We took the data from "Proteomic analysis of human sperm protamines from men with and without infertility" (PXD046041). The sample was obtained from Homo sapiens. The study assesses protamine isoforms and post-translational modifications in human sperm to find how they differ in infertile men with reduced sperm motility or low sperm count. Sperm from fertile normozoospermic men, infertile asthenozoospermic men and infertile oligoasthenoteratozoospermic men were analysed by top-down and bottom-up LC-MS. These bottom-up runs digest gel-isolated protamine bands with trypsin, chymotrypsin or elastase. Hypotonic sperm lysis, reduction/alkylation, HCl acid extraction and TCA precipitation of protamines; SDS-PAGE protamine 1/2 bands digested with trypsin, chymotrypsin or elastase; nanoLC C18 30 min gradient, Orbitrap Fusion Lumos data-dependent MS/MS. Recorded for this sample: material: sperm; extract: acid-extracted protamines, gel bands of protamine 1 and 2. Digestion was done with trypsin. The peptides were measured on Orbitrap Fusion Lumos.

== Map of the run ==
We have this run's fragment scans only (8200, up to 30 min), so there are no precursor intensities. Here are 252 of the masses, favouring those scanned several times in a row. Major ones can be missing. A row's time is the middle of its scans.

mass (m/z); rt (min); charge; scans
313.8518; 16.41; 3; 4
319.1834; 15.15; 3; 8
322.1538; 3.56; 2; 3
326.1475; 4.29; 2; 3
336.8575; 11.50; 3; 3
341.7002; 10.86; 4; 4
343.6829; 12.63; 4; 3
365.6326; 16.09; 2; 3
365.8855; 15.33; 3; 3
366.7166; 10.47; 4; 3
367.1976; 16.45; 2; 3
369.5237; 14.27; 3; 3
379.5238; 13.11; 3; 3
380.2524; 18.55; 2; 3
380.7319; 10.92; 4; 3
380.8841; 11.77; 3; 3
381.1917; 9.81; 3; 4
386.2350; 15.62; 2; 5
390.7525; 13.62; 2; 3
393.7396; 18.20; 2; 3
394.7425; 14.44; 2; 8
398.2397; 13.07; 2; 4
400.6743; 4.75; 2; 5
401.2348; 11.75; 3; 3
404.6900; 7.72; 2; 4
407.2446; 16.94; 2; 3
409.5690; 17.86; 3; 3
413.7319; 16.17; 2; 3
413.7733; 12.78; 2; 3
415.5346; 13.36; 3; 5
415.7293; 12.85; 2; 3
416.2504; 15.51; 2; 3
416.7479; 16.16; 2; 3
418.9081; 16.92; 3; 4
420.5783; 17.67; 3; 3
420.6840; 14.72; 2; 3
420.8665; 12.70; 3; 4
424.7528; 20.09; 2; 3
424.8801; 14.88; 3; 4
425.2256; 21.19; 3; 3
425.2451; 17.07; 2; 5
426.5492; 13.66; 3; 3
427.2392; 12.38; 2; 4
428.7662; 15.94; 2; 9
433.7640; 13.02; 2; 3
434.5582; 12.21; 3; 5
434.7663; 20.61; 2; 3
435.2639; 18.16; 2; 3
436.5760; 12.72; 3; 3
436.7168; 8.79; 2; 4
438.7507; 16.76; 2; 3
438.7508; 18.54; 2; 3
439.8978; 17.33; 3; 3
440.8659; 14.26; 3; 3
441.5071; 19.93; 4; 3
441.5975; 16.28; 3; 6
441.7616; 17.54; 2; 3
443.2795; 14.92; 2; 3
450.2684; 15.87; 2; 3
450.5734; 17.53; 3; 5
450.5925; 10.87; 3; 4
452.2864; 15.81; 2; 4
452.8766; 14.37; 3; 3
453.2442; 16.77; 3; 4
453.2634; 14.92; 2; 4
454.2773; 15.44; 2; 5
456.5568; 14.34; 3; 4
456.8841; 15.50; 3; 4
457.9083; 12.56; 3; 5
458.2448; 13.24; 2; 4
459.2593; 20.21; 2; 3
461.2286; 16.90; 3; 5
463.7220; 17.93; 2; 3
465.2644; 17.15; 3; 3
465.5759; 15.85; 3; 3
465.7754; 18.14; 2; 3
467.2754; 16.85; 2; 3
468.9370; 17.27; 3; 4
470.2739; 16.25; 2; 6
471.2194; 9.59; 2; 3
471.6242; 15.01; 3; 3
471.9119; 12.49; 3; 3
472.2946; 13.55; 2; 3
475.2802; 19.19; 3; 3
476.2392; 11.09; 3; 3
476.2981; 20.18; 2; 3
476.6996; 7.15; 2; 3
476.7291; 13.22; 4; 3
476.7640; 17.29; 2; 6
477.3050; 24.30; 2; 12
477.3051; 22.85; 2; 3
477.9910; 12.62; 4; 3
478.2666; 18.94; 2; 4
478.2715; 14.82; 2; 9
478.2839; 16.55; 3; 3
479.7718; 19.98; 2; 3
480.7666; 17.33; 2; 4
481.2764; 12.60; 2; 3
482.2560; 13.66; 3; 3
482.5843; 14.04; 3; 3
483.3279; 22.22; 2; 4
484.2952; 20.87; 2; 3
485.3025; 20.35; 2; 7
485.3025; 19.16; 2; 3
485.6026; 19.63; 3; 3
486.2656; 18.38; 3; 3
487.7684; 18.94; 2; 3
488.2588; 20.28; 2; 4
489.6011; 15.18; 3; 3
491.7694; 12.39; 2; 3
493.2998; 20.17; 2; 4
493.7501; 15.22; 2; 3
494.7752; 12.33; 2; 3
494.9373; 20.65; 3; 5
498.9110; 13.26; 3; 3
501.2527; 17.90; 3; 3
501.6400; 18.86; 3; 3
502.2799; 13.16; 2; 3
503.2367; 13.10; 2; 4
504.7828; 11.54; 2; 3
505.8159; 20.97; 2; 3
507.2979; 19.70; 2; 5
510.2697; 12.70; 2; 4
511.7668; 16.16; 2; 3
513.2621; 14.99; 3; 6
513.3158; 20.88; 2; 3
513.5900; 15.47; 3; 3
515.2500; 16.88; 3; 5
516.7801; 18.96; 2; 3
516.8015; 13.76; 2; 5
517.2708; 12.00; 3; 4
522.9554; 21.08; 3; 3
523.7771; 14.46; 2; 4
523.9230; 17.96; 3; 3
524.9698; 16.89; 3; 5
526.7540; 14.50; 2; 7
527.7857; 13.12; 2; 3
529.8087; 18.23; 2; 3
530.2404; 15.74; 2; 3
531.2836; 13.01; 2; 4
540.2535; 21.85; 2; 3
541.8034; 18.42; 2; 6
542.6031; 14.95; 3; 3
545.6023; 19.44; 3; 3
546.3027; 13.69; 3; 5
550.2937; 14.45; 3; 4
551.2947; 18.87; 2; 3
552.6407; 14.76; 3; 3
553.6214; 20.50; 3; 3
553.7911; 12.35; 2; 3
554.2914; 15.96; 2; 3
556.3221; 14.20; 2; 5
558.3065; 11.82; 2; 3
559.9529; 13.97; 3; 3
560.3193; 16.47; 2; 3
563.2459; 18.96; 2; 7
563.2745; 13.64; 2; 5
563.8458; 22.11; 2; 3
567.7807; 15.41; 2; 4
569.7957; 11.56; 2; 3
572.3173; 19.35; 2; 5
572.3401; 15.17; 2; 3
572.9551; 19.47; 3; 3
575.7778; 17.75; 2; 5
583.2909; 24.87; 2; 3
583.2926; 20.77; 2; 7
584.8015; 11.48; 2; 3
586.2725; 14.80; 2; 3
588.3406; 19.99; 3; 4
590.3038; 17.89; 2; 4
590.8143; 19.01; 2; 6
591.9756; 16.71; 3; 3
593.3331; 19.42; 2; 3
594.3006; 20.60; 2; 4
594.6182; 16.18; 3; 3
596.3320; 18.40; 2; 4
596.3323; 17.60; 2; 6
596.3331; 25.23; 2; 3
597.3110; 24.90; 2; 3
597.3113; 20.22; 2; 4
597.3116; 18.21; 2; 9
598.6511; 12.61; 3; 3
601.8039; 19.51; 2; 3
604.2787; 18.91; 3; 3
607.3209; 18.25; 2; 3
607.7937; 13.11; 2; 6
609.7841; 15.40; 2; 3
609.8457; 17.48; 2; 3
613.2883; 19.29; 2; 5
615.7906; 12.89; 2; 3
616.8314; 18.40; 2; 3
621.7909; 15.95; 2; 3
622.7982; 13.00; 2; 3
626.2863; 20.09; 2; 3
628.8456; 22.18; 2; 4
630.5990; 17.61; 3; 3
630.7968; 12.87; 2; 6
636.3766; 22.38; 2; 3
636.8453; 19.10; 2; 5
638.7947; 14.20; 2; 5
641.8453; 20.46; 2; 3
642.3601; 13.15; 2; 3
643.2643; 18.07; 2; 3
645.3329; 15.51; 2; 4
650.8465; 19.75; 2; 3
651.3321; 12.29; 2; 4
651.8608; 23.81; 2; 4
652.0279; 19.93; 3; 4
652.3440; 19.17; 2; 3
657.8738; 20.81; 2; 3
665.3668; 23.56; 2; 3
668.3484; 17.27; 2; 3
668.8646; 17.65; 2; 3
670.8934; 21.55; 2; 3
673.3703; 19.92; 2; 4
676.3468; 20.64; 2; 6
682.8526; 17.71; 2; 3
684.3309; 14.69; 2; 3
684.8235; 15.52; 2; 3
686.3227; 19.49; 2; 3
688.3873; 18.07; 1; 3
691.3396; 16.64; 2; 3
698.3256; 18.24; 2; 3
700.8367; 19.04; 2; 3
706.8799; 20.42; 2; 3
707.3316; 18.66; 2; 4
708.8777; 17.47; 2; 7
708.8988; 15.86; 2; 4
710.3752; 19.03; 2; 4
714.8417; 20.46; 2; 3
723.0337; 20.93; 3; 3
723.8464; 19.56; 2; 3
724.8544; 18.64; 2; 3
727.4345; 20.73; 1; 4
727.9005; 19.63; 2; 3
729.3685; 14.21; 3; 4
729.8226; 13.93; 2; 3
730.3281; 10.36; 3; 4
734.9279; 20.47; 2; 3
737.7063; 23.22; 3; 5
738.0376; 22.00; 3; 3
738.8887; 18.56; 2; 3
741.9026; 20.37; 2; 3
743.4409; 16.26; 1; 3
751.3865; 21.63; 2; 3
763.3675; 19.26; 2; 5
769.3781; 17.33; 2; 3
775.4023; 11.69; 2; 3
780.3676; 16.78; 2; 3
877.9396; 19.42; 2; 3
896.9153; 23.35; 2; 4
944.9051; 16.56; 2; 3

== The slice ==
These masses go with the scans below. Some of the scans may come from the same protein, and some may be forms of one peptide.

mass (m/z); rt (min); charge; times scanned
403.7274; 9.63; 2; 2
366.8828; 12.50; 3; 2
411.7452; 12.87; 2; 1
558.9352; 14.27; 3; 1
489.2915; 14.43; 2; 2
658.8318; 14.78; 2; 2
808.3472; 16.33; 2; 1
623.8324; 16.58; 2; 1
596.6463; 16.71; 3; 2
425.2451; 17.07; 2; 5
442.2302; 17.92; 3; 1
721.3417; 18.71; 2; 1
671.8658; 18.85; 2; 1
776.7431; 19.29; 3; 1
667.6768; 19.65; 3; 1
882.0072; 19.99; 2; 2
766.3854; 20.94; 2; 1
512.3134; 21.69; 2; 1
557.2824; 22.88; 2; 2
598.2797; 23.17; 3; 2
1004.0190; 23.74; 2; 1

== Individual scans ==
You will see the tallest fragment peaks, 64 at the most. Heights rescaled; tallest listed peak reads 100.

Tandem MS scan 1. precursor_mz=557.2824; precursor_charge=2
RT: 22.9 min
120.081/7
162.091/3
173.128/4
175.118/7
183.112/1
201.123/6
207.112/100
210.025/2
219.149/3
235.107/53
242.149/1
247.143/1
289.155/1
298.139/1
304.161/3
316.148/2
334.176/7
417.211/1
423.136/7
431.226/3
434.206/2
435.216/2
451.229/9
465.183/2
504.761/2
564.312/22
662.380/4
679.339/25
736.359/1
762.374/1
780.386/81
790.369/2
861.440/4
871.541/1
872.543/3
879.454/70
Sequence: SFVTDIFER
Reliability: 99%
Other contenders: -
From: Histone H2B type 1-A (H2BC1, Q96A08)
Matched peaks: 175.118 y1 | 304.161 y2 | 451.229 y3 | 564.312 y4 | 679.339 y5 | 780.386 y6 | 879.454 y7 | 235.107 b2 | 334.176 b3 | 434.206 y3-NH3 | 762.374 y6-H2O | 861.440 y7-H2O | 431.226 y7-H2O^2 | 504.761 y8-H2O^2 | 417.211 b4-H2O | 207.112 a2 | 173.128 VT-CO internal | 183.112 VT-H2O internal | 201.123 VT internal | 219.149 FV-CO internal | 247.143 FV internal | 298.139 VTD-H2O internal | 316.148 VTD internal | 120.081 immonium F

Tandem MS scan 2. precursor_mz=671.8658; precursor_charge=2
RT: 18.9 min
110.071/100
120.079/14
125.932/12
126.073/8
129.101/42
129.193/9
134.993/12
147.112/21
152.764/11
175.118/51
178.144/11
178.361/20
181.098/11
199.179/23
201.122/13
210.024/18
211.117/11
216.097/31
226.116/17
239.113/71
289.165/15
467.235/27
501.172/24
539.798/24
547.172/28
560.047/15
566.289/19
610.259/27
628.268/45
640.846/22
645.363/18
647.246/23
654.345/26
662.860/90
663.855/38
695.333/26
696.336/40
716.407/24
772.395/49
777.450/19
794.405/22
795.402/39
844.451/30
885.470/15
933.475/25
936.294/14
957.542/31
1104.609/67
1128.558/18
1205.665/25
Sequence: HTFLQAGLSVGGR
Reliability: 99%
Other contenders: -
From: Profilin-3 (PFN3, P60673)
Matched peaks: 175.118 y1 | 289.165 y3 | 645.363 y7 | 716.407 y8 | 844.451 y9 | 957.542 y10 | 1104.609 y11 | 1205.665 y12 | 239.113 b2 | 211.117 a2 | 662.860 prec-H2O^2 | 110.071 immonium H | 120.079 immonium F

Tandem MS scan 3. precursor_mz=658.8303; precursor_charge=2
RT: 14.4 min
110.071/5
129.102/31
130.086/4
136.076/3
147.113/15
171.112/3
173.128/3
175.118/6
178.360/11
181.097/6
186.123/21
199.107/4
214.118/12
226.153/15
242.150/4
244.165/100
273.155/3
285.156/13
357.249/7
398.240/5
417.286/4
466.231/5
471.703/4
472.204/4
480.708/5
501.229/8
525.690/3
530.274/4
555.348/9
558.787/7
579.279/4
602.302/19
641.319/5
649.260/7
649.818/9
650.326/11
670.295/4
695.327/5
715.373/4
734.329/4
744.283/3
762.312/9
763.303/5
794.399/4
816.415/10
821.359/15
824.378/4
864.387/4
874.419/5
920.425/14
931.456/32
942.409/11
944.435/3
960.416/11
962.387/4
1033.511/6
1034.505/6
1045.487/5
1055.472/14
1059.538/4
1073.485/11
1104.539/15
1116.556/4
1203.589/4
Sequence: (+42.01)-ASGKDTC(+57.02)PTLPK
Reliability: 99%
Other contenders: -
From: Sperm-associated microtubule inner protein 10 (SPMIP10, Q6ZNM6)
Matched peaks: 147.113 y1 | 244.165 y2 | 357.249 y3 | 555.348 y5 | 715.373 y6 | 816.415 y7 | 931.456 y8 | 466.231 y8^2 | 1059.538 y9 | 530.274 y9^2 | 1116.556 y10 | 558.787 y10^2 | 1203.589 y11 | 602.302 y11^2 | 501.229 b5 | 762.312 b7 | 960.416 b9 | 480.708 b9^2 | 1073.485 b10 | 129.102 y1-H2O | 130.086 y1-NH3 | 226.153 y2-H2O | 744.283 b7-H2O | 942.409 b9-H2O | 471.703 b9-H2O^2 | 472.204 b9-NH3^2 | 1055.472 b10-H2O | 1045.487 a10 | 649.818 prec-H2O^2 | 650.326 prec-NH3^2 | 171.112 PT-CO internal | 181.097 PT-H2O internal | 186.123 GK internal | 199.107 PT internal | 273.155 SGK internal

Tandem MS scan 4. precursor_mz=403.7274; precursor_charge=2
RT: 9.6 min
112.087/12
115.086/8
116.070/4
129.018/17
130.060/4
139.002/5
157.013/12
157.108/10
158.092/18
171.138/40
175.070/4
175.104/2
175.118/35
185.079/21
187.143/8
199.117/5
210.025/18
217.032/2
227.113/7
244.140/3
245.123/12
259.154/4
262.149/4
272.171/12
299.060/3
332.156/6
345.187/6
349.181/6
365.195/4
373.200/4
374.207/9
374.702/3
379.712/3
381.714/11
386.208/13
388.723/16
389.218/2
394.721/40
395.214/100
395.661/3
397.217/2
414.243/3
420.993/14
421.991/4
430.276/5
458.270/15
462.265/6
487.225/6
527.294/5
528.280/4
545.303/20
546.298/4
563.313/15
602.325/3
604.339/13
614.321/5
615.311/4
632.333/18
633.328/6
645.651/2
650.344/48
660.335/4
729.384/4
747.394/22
Sequence: RSTISSR
Reliability: 99%
Other contenders: -
From: Histone H2B type 1-A (H2BC1, Q96A08) (or a close relative)
Matched peaks: 175.118 y1 | 262.149 y2 | 349.181 y3 | 462.265 y4 | 563.313 y5 | 650.344 y6 | 244.140 b2 | 345.187 b3 | 458.270 b4 | 545.303 b5 | 632.333 b6 | 157.108 y1-H2O | 158.092 y1-NH3 | 245.123 y2-NH3 | 332.156 y3-NH3 | 227.113 b2-NH3 | 527.294 b5-H2O | 528.280 b5-NH3 | 614.321 b6-H2O | 615.311 b6-NH3 | 430.276 a4 | 604.339 a6 | 394.721 prec-H2O^2 | 395.214 prec-NH3^2 | 175.070 SS internal | 112.087 immonium R-NH3

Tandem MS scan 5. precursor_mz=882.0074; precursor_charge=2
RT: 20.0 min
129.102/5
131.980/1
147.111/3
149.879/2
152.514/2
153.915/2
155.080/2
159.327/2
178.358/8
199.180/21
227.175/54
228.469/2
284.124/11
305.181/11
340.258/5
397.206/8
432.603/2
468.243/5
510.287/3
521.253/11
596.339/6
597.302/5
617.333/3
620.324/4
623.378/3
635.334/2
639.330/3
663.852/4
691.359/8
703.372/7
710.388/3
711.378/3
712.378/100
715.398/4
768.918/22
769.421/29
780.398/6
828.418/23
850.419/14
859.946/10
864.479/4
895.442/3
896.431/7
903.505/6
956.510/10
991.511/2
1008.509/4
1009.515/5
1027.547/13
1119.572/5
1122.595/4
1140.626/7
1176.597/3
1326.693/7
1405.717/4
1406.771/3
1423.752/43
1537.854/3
Sequence: LLLPGELAKHAVSEGTK
Reliability: 99%
Other contenders: -
From: Histone H2B type 1-A (H2BC1, Q96A08) (or a close relative)
Matched peaks: 147.111 y1 | 305.181 y3 | 521.253 y5 | 620.324 y6 | 691.359 y7 | 828.418 y8 | 956.510 y9 | 1027.547 y10 | 1140.626 y11 | 635.334 y12^2 | 1326.693 y13 | 663.852 y13^2 | 1423.752 y14 | 712.378 y14^2 | 768.918 y15^2 | 227.175 b2 | 340.258 b3 | 623.378 b6 | 129.102 y1-H2O | 703.372 y14-H2O^2 | 199.180 a2 | 155.080 PG internal | 284.124 PGE internal | 397.206 LPGE internal | 468.243 PGELA internal | 596.339 PGELAK internal | 769.421 y15^2 13C

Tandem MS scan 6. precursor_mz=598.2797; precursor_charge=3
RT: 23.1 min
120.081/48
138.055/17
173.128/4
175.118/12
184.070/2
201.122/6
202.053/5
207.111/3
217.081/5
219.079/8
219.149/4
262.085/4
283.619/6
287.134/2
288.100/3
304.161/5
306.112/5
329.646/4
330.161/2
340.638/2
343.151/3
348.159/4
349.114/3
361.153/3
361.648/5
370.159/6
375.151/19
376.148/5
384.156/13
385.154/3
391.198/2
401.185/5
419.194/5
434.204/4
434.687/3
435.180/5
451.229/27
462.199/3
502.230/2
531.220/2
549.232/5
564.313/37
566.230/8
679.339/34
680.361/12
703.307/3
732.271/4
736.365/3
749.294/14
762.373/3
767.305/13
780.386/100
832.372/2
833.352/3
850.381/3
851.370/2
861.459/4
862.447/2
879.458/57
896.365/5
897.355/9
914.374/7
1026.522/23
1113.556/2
Compared with scan 1, the neutral mass is about 679.27 Da heavier. Shared peaks include scan 1's y1, y2, y3, y4, y5, y6 and y7. Shifted by that mass: scan 1's b2 to 914.374 (b8 here).
Sequence: AM(+15.99)SIM(+15.99)NSFVTDIFER
Reliability: 99%
Other contenders: -
From: Histone H2B type 1-A (H2BC1, Q96A08)
Matched peaks: 175.118 y1 | 304.161 y2 | 451.229 y3 | 564.313 y4 | 679.339 y5 | 780.386 y6 | 879.458 y7 | 1026.522 y8 | 1113.556 y9 | 219.079 b2 | 306.112 b3 | 419.194 b4 | 566.230 b5 | 767.305 b7 | 914.374 b8 | 287.134 y2-NH3 | 434.204 y3-NH3 | 762.373 y6-H2O | 288.100 b3-H2O | 401.185 b4-H2O | 502.230 b5-CH4SO | 703.307 b7-CH4SO | 749.294 b7-H2O | 896.365 b8-H2O | 391.198 a4 | 173.128 SI-CO internal | 201.122 SI internal | 217.081 TD internal | 262.085 M(+15.99)N internal | 348.159 M(+15.99)SI internal | 349.114 M(+15.99)NS internal | 462.199 SIM(+15.99)N internal | 120.081 immonium F

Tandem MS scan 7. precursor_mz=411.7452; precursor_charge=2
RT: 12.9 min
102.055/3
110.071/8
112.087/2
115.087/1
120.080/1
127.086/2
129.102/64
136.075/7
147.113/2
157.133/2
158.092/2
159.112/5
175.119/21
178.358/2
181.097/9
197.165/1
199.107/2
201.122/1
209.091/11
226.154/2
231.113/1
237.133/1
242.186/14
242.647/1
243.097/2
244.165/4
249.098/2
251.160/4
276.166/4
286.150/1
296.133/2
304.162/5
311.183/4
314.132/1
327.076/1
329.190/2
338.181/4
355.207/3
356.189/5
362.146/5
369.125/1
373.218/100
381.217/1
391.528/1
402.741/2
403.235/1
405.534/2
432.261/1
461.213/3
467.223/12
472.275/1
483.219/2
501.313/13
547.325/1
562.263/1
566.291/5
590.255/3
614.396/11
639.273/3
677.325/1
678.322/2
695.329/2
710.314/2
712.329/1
Sequence: (-17.03)-QPLKPTR
Reliability: 98%
Other contenders: -
From: Cylicin-2 (CYLC2, Q14093)
Matched peaks: 175.119 y1 | 276.166 y2 | 373.218 y3 | 501.313 y4 | 251.160 y4^2 | 614.396 y5 | 209.091 b2 | 547.325 b5 | 158.092 y1-NH3 | 355.207 y3-H2O | 356.189 y3-NH3 | 242.647 y4-NH3^2 | 304.162 b3-H2O | 432.261 b4-H2O | 181.097 a2 | 402.741 prec-H2O^2 | 403.235 prec-NH3^2 | 199.107 PT internal | 226.154 KP internal | 242.186 LK internal | 112.087 immonium R-NH3

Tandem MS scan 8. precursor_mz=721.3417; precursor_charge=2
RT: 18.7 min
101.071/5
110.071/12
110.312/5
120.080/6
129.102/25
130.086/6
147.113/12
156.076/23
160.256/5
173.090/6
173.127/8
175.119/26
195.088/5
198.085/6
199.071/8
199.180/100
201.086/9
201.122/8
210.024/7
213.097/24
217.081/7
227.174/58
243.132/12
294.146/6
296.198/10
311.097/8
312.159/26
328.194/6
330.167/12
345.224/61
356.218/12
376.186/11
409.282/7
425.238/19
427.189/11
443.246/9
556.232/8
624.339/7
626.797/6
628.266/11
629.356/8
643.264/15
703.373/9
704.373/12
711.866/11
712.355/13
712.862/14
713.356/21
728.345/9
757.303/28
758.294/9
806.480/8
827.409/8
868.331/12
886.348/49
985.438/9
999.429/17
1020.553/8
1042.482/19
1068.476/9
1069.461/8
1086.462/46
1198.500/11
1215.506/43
Sequence: LLESIENSEDVGH
Reliability: 99%
Other contenders: -
From: Ropporin-1-like protein (ROPN1L, Q96C74)
Matched peaks: 156.076 y1 | 213.097 y2 | 312.159 y3 | 427.189 y4 | 556.232 y5 | 643.264 y6 | 757.303 y7 | 886.348 y8 | 999.429 y9 | 1086.462 y10 | 1215.506 y11 | 227.174 b2 | 356.218 b3 | 443.246 b4 | 195.088 y2-H2O | 868.331 y8-H2O | 425.238 b4-H2O | 199.180 a2 | 173.127 SI-CO internal | 199.071 ES-H2O internal | 201.122 SI internal | 217.081 ES internal | 243.132 LE internal | 110.071 immonium H

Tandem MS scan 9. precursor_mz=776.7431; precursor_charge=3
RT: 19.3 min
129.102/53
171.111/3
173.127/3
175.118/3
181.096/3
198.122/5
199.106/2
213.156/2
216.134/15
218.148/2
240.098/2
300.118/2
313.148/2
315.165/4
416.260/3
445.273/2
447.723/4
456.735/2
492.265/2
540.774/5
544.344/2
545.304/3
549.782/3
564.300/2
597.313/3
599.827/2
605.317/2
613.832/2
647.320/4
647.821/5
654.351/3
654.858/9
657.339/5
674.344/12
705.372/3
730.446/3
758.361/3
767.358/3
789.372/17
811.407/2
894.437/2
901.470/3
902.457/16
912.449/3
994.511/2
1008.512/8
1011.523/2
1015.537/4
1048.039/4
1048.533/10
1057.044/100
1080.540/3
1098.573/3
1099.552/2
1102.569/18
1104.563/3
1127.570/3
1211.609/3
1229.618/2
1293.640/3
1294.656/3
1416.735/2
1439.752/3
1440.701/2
Sequence: SKPSQIRDNTVSIIDEEQLR
Reliability: 99%
Other contenders: -
From: Cylicin-2 (CYLC2, Q14093)
Matched peaks: 175.118 y1 | 416.260 y3 | 545.304 y4 | 674.344 y5 | 789.372 y6 | 902.457 y7 | 1015.537 y8 | 1102.569 y9 | 1416.735 y12 | 1008.512 y17^2 | 1057.044 y18^2 | 216.134 b2 | 1127.570 b10 | 564.300 b10^2 | 613.832 b11^2 | 657.339 b12^2 | 1048.039 y18-H2O^2 | 1048.533 y18-NH3^2 | 198.122 b2-H2O | 199.106 b2-NH3 | 605.317 b11-NH3^2 | 705.372 b13-NH3^2 | 313.148 PSQ internal | 315.165 NTV internal

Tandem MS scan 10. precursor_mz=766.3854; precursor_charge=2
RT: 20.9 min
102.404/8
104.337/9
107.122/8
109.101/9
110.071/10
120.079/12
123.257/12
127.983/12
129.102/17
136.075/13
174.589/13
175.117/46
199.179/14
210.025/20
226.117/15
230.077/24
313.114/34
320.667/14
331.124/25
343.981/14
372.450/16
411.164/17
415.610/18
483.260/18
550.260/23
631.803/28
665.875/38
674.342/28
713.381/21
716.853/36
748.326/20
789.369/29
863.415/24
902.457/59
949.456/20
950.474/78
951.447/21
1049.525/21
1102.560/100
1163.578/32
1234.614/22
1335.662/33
Against scan 9, the neutral mass is about 796.45 Da lighter. The peaks in common include that scan's y1, y5, y6, y7 and y9. Shifted by that mass: that scan's b10 to 331.124 (b3 here).
Sequence: DNTVSIIDEEQLR
Reliability: 99%
Other contenders: -
From: Cylicin-2 (CYLC2, Q14093)
Matched peaks: 175.117 y1 | 674.342 y5 | 789.369 y6 | 902.457 y7 | 1102.560 y9 | 230.077 b2 | 331.124 b3 | 313.114 b3-H2O

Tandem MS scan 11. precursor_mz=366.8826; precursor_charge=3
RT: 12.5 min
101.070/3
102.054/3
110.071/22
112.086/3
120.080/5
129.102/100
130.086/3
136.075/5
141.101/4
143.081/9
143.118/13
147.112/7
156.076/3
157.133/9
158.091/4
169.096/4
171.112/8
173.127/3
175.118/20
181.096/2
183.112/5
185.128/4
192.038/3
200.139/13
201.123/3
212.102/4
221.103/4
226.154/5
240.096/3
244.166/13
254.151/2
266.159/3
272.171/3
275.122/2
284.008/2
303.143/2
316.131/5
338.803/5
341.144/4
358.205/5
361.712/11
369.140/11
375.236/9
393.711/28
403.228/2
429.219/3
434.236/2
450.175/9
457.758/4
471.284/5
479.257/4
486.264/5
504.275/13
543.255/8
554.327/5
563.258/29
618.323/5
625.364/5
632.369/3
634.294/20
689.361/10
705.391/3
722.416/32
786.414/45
Sequence: LAKPAM(+15.99)LNPK
Reliability: 99%
Other contenders: -
From: Probable inactive serine protease 37 (PRSS37, A4D1T9)
Matched peaks: 147.112 y1 | 244.166 y2 | 358.205 y3 | 471.284 y4 | 618.323 y5 | 689.361 y6 | 786.414 y7 | 393.711 y7^2 | 457.758 y8^2 | 185.128 b2 | 129.102 y1-H2O | 130.086 y1-NH3 | 226.154 y2-H2O | 554.327 y5-CH4SO | 625.364 y6-CH4SO | 722.416 y7-CH4SO | 361.712 y7-CH4SO^2 | 157.133 a2 | 316.131 PAM(+15.99) internal | 543.255 PAM(+15.99)LN internal

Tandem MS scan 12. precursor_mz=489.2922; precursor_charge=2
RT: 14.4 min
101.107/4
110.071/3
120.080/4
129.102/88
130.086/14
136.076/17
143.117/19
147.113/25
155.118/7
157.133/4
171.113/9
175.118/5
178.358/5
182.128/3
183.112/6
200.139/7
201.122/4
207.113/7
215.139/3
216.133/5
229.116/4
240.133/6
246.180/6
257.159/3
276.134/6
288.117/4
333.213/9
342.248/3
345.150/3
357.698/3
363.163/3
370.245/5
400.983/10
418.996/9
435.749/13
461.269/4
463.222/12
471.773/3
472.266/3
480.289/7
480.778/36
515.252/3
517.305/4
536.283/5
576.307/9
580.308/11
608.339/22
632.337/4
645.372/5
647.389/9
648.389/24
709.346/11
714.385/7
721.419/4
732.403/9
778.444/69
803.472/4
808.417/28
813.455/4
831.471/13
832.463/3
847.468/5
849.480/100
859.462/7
Sequence: KAGIFQSVK
Reliability: 99%
Other contenders: -
From: Cytochrome c oxidase subunit 6C (COX6C, P09669)
Matched peaks: 147.113 y1 | 246.180 y2 | 333.213 y3 | 461.269 y4 | 608.339 y5 | 721.419 y6 | 778.444 y7 | 849.480 y8 | 200.139 b2 | 257.159 b3 | 370.245 b4 | 645.372 b6 | 732.403 b7 | 831.471 b8 | 129.102 y1-H2O | 130.086 y1-NH3 | 182.128 b2-H2O | 183.112 b2-NH3 | 240.133 b3-NH3 | 714.385 b7-H2O | 357.698 b7-H2O^2 | 813.455 b8-H2O | 101.107 a1 | 342.248 a4 | 803.472 a8 | 480.289 prec-H2O^2 | 480.778 prec-NH3^2 | 143.117 GI-CO internal | 171.113 GI internal | 276.134 FQ internal | 363.163 FQS internal | 120.080 immonium F

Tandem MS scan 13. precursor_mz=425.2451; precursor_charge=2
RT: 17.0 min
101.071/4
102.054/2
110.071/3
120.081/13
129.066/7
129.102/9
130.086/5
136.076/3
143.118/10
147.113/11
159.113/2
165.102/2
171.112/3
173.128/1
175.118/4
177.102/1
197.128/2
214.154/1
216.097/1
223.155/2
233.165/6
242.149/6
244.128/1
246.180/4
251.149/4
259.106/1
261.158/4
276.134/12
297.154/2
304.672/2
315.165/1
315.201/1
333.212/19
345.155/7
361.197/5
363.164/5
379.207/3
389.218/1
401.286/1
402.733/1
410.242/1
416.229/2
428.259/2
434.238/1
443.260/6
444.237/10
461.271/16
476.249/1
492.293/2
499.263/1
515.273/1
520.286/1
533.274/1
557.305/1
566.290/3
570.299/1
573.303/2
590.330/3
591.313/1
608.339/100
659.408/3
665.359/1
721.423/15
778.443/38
Relative to scan 12, the neutral mass is about 128.09 Da lighter. Recurring here: that scan's y1, y2, y3, y4, y5, y6 and y7. Shifted by that mass: that scan's b3 to 129.066 (b2 here), b4 to 242.149 (b3 here).
Sequence: AGIFQSVK
Reliability: 99%
Other contenders: -
From: Cytochrome c oxidase subunit 6C (COX6C, P09669)
Matched peaks: 147.113 y1 | 246.180 y2 | 333.212 y3 | 461.271 y4 | 608.339 y5 | 304.672 y5^2 | 721.423 y6 | 778.443 y7 | 129.066 b2 | 242.149 b3 | 389.218 b4 | 129.102 y1-H2O | 130.086 y1-NH3 | 315.201 y3-H2O | 443.260 y4-H2O | 590.330 y5-H2O | 591.313 y5-NH3 | 499.263 b5-H2O | 101.071 a2 | 214.154 a3 | 143.118 GI-CO internal | 171.112 GI internal | 216.097 QS internal | 233.165 IF-CO internal | 261.158 IF internal | 276.134 FQ internal | 297.154 QSV-H2O internal | 315.165 QSV internal | 345.155 FQS-H2O internal | 363.164 FQS internal | 476.249 IFQS internal | 120.081 immonium F

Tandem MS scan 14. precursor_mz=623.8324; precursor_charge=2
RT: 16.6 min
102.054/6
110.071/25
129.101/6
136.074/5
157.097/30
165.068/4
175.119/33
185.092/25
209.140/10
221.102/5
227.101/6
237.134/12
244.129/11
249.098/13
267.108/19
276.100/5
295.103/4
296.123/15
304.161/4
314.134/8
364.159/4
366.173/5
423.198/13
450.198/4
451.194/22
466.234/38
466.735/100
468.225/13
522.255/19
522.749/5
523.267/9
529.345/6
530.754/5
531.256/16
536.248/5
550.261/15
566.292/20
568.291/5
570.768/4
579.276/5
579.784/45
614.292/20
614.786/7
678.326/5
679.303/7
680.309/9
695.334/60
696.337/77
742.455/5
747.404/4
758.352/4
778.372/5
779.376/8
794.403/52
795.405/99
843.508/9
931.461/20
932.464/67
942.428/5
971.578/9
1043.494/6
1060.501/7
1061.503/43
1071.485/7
Sequence: M(+15.99)QQTNVALLGR
Reliability: 90%
Other contenders: -
From: Stabilizer of axonemal microtubules 4 (SAXO4, Q7Z5V6)
Matched peaks: 175.119 y1 | 529.345 y5 | 742.455 y7 | 843.508 y8 | 971.578 y9 | 276.100 b2

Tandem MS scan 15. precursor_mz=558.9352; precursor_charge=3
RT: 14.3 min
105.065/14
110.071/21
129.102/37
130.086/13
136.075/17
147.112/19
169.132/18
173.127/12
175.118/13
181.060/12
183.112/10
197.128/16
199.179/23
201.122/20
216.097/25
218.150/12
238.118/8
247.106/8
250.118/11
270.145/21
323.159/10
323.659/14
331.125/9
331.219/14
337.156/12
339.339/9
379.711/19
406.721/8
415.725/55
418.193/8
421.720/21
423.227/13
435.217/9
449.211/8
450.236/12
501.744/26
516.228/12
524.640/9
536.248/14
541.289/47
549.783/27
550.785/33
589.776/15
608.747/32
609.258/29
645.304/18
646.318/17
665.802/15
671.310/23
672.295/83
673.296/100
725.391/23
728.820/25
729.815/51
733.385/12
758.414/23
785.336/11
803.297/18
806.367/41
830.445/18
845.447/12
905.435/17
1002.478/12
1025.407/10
Sequence: RYESHPVC(+57.02)ADLQ(+0.98)AK
Reliability: 80%
Other contenders: -
From: MICOS complex subunit MIC19 (CHCHD3, Q9NX63), if the peptide is right
Matched peaks: 147.112 y1 | 218.150 y2 | 806.367 y7 | 905.435 y8 | 1002.478 y9 | 501.744 y9^2 | 449.211 b3 | 536.248 b4 | 673.296 b5 | 337.156 b5^2 | 435.217 b7^2 | 129.102 y1-H2O | 130.086 y1-NH3 | 201.122 y2-NH3 | 645.304 a5 | 110.071 immonium H | 136.075 immonium Y

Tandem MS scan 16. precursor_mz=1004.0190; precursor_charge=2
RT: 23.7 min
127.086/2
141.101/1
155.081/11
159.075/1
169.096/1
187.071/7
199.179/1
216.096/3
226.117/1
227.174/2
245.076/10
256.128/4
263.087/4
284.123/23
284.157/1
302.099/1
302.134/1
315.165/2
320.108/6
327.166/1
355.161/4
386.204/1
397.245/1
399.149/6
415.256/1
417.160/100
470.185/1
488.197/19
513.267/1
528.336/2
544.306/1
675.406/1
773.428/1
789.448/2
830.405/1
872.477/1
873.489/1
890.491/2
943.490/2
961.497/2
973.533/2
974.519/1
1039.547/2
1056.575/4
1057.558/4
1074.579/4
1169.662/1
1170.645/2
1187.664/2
Sequence: LLSTLFNTTTISQVAPGED
Reliability: 99%
Other contenders: -
From: Histone H2A-Bbd type 2/3 (H2AB2, P0C5Z0) (or a close relative)
Matched peaks: 263.087 y2 | 320.108 y3 | 417.160 y4 | 488.197 y5 | 227.174 b2 | 415.256 b4 | 528.336 b5 | 675.406 b6 | 789.448 b7 | 890.491 b8 | 245.076 y2-H2O | 302.099 y3-H2O | 399.149 y4-H2O | 470.185 y5-H2O | 397.245 b4-H2O | 872.477 b8-H2O | 973.533 b9-H2O | 974.519 b9-NH3 | 1074.579 b10-H2O | 1187.664 b11-H2O | 199.179 a2 | 127.086 PG-CO internal | 141.101 AP-CO internal | 155.081 PG internal | 159.075 GE-CO internal | 169.096 AP internal | 187.071 GE internal | 216.096 NT internal | 226.117 APG internal | 284.123 PGE internal | 315.165 SQV internal | 355.161 APGE internal | 386.204 SQVA internal

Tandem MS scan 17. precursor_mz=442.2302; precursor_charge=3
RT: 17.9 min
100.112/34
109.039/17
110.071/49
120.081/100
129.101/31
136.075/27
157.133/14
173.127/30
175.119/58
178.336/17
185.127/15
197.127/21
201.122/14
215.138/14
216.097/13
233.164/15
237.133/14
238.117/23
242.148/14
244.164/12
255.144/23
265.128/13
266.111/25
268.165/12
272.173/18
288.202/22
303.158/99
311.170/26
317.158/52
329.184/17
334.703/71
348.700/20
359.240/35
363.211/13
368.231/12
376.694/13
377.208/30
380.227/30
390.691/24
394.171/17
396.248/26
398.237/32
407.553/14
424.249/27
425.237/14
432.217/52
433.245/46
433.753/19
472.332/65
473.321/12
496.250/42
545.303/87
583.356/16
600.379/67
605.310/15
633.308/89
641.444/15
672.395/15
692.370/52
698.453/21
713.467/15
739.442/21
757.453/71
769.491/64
Sequence: (-17.03)-QRVEHFLEQR
Reliability: 98%
Other contenders: -
From: Receptor expression-enhancing protein 6 (REEP6, Q96HR9)
Matched peaks: 175.119 y1 | 432.217 y3 | 545.303 y4 | 692.370 y5 | 496.250 b4 | 633.308 b5 | 317.158 b5^2 | 390.691 b6^2 | 605.310 a5 | 110.071 immonium H | 120.081 immonium F

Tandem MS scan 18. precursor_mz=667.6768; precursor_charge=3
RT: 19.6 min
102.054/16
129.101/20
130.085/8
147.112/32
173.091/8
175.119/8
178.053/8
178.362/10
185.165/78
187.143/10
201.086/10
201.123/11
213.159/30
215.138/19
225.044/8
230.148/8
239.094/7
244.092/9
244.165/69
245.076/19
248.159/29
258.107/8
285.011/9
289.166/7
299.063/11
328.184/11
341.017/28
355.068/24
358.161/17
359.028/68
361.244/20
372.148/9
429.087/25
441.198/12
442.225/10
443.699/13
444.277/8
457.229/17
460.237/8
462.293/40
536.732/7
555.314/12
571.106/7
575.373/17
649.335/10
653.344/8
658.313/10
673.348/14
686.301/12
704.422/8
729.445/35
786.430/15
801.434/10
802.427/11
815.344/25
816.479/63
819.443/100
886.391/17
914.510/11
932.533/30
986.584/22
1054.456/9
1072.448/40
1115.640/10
Sequence: DQQKDAEAEGLSGTTLLPK
Reliability: 99%
Other contenders: -
From: Prenylated Rab acceptor protein 1 (RABAC1, Q9UI14)
Matched peaks: 147.112 y1 | 244.165 y2 | 729.445 y7 | 816.479 y8 | 986.584 y10 | 1115.640 y11 | 244.092 b2 | 372.148 b3 | 686.301 b6 | 815.344 b7 | 886.391 b8 | 443.699 b8^2 | 1072.448 b10 | 536.732 b10^2 | 129.101 y1-H2O | 130.085 y1-NH3 | 1054.456 b10-H2O | 658.313 a6 | 258.107 AEG internal | 102.054 immonium E

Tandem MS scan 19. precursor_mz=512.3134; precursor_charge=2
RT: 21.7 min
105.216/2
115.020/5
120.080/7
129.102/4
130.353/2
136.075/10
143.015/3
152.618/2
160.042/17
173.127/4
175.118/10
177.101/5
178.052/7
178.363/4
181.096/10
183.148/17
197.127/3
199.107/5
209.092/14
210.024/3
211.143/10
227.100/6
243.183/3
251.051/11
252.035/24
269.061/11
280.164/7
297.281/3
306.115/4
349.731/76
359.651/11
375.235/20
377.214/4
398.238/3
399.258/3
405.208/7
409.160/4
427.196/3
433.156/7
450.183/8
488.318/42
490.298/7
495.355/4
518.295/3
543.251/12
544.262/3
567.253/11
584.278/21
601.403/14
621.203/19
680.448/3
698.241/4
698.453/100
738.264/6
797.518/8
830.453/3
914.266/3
Sequence: EPVPLLSIR
Reliability: 99%
Other contenders: -
From: Lamin tail domain-containing protein 2 (LMNTD2, Q8IXW0)
Matched peaks: 175.118 y1 | 375.235 y3 | 488.318 y4 | 601.403 y5 | 698.453 y6 | 349.731 y6^2 | 797.518 y7 | 227.100 b2 | 680.448 y6-H2O | 209.092 b2-H2O | 405.208 b4-H2O | 518.295 b5-H2O | 199.107 a2 | 183.148 PL-CO internal | 197.127 PV internal | 211.143 PL internal

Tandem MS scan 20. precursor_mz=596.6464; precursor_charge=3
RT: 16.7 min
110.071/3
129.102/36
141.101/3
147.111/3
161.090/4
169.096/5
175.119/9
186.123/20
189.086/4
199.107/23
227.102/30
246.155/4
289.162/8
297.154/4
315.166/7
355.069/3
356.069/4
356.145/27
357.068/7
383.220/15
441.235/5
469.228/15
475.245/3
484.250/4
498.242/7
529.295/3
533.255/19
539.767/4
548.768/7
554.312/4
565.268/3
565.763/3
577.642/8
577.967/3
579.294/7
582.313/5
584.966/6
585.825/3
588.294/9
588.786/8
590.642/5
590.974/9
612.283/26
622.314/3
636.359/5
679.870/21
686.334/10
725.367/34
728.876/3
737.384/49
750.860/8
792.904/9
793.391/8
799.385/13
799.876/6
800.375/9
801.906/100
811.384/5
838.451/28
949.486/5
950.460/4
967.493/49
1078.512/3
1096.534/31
Sequence: GKEDSTLQLLREENR
Reliability: 99%
Other contenders: -
From: Protein chibby homolog 2 (CBY2, Q8NA61)
Matched peaks: 175.119 y1 | 289.162 y2 | 529.295 y8^2 | 636.359 y10^2 | 679.870 y11^2 | 737.384 y12^2 | 801.906 y13^2 | 577.642 y14^3 | 186.123 b2 | 315.166 b3 | 728.876 y12-NH3^2 | 792.904 y13-H2O^2 | 793.391 y13-NH3^2 | 169.096 b2-NH3 | 297.154 b3-H2O | 590.642 prec-H2O^3 | 590.974 prec-NH3^3

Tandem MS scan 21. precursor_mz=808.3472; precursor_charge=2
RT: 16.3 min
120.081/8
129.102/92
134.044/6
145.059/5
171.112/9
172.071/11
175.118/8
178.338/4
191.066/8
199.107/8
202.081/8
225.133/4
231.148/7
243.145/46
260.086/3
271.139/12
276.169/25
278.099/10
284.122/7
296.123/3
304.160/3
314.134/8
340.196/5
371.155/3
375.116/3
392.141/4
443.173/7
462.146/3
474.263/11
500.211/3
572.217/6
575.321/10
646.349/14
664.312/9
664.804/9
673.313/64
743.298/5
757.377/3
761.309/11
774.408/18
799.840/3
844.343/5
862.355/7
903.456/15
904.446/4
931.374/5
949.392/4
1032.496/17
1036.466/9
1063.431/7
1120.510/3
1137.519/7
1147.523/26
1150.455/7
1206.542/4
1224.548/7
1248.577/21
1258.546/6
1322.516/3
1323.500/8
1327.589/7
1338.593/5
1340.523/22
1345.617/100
Sequence: unknown

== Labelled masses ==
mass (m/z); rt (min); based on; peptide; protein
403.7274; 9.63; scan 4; RSTISSR; H2BC1 (or a close relative)
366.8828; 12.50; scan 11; LAKPAM(+15.99)LNPK; PRSS37
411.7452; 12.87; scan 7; (-17.03)-QPLKPTR; CYLC2
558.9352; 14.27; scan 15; RYESHPVC(+57.02)ADLQ(+0.98)AK (uncertain); CHCHD3, if the peptide is right
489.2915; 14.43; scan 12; KAGIFQSVK; COX6C
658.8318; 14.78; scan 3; (+42.01)-ASGKDTC(+57.02)PTLPK; SPMIP10
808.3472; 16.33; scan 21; no label; -
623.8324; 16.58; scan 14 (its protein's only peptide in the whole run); M(+15.99)QQTNVALLGR; SAXO4 (rests on one peptide)
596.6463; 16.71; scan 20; GKEDSTLQLLREENR; CBY2
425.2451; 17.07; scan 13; AGIFQSVK; COX6C
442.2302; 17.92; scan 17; (-17.03)-QRVEHFLEQR; REEP6
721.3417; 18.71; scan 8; LLESIENSEDVGH; ROPN1L
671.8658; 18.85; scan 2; HTFLQAGLSVGGR; PFN3
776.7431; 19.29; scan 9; SKPSQIRDNTVSIIDEEQLR; CYLC2
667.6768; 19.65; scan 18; DQQKDAEAEGLSGTTLLPK; RABAC1
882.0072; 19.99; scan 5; LLLPGELAKHAVSEGTK; H2BC1 (or a close relative)
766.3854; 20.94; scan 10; DNTVSIIDEEQLR; CYLC2
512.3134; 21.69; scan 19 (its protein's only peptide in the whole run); EPVPLLSIR; LMNTD2 (rests on one peptide)
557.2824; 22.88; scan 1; SFVTDIFER; H2BC1
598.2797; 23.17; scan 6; AM(+15.99)SIM(+15.99)NSFVTDIFER; H2BC1
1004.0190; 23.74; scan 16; LLSTLFNTTTISQVAPGED; H2AB2 (or a close relative)

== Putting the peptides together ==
- Scans 1, 4, 5 and 6: 4 peptides of Histone H2B type 1-A (H2BC1, Q96A08). These scans cover residues 60-74, 88-94 and 102-118 of its 127 residues. 2 of the peptides could also come from a close relative.
- Scans 7, 9 and 10: 3 peptides of Cylicin-2 (CYLC2, Q14093). These scans cover residues 49-68 and 97-103 of its 348 residues.
- Scans 12 and 13: 2 peptides of Cytochrome c oxidase subunit 6C (COX6C, P09669). These scans cover residues 67-75 of its 75 residues.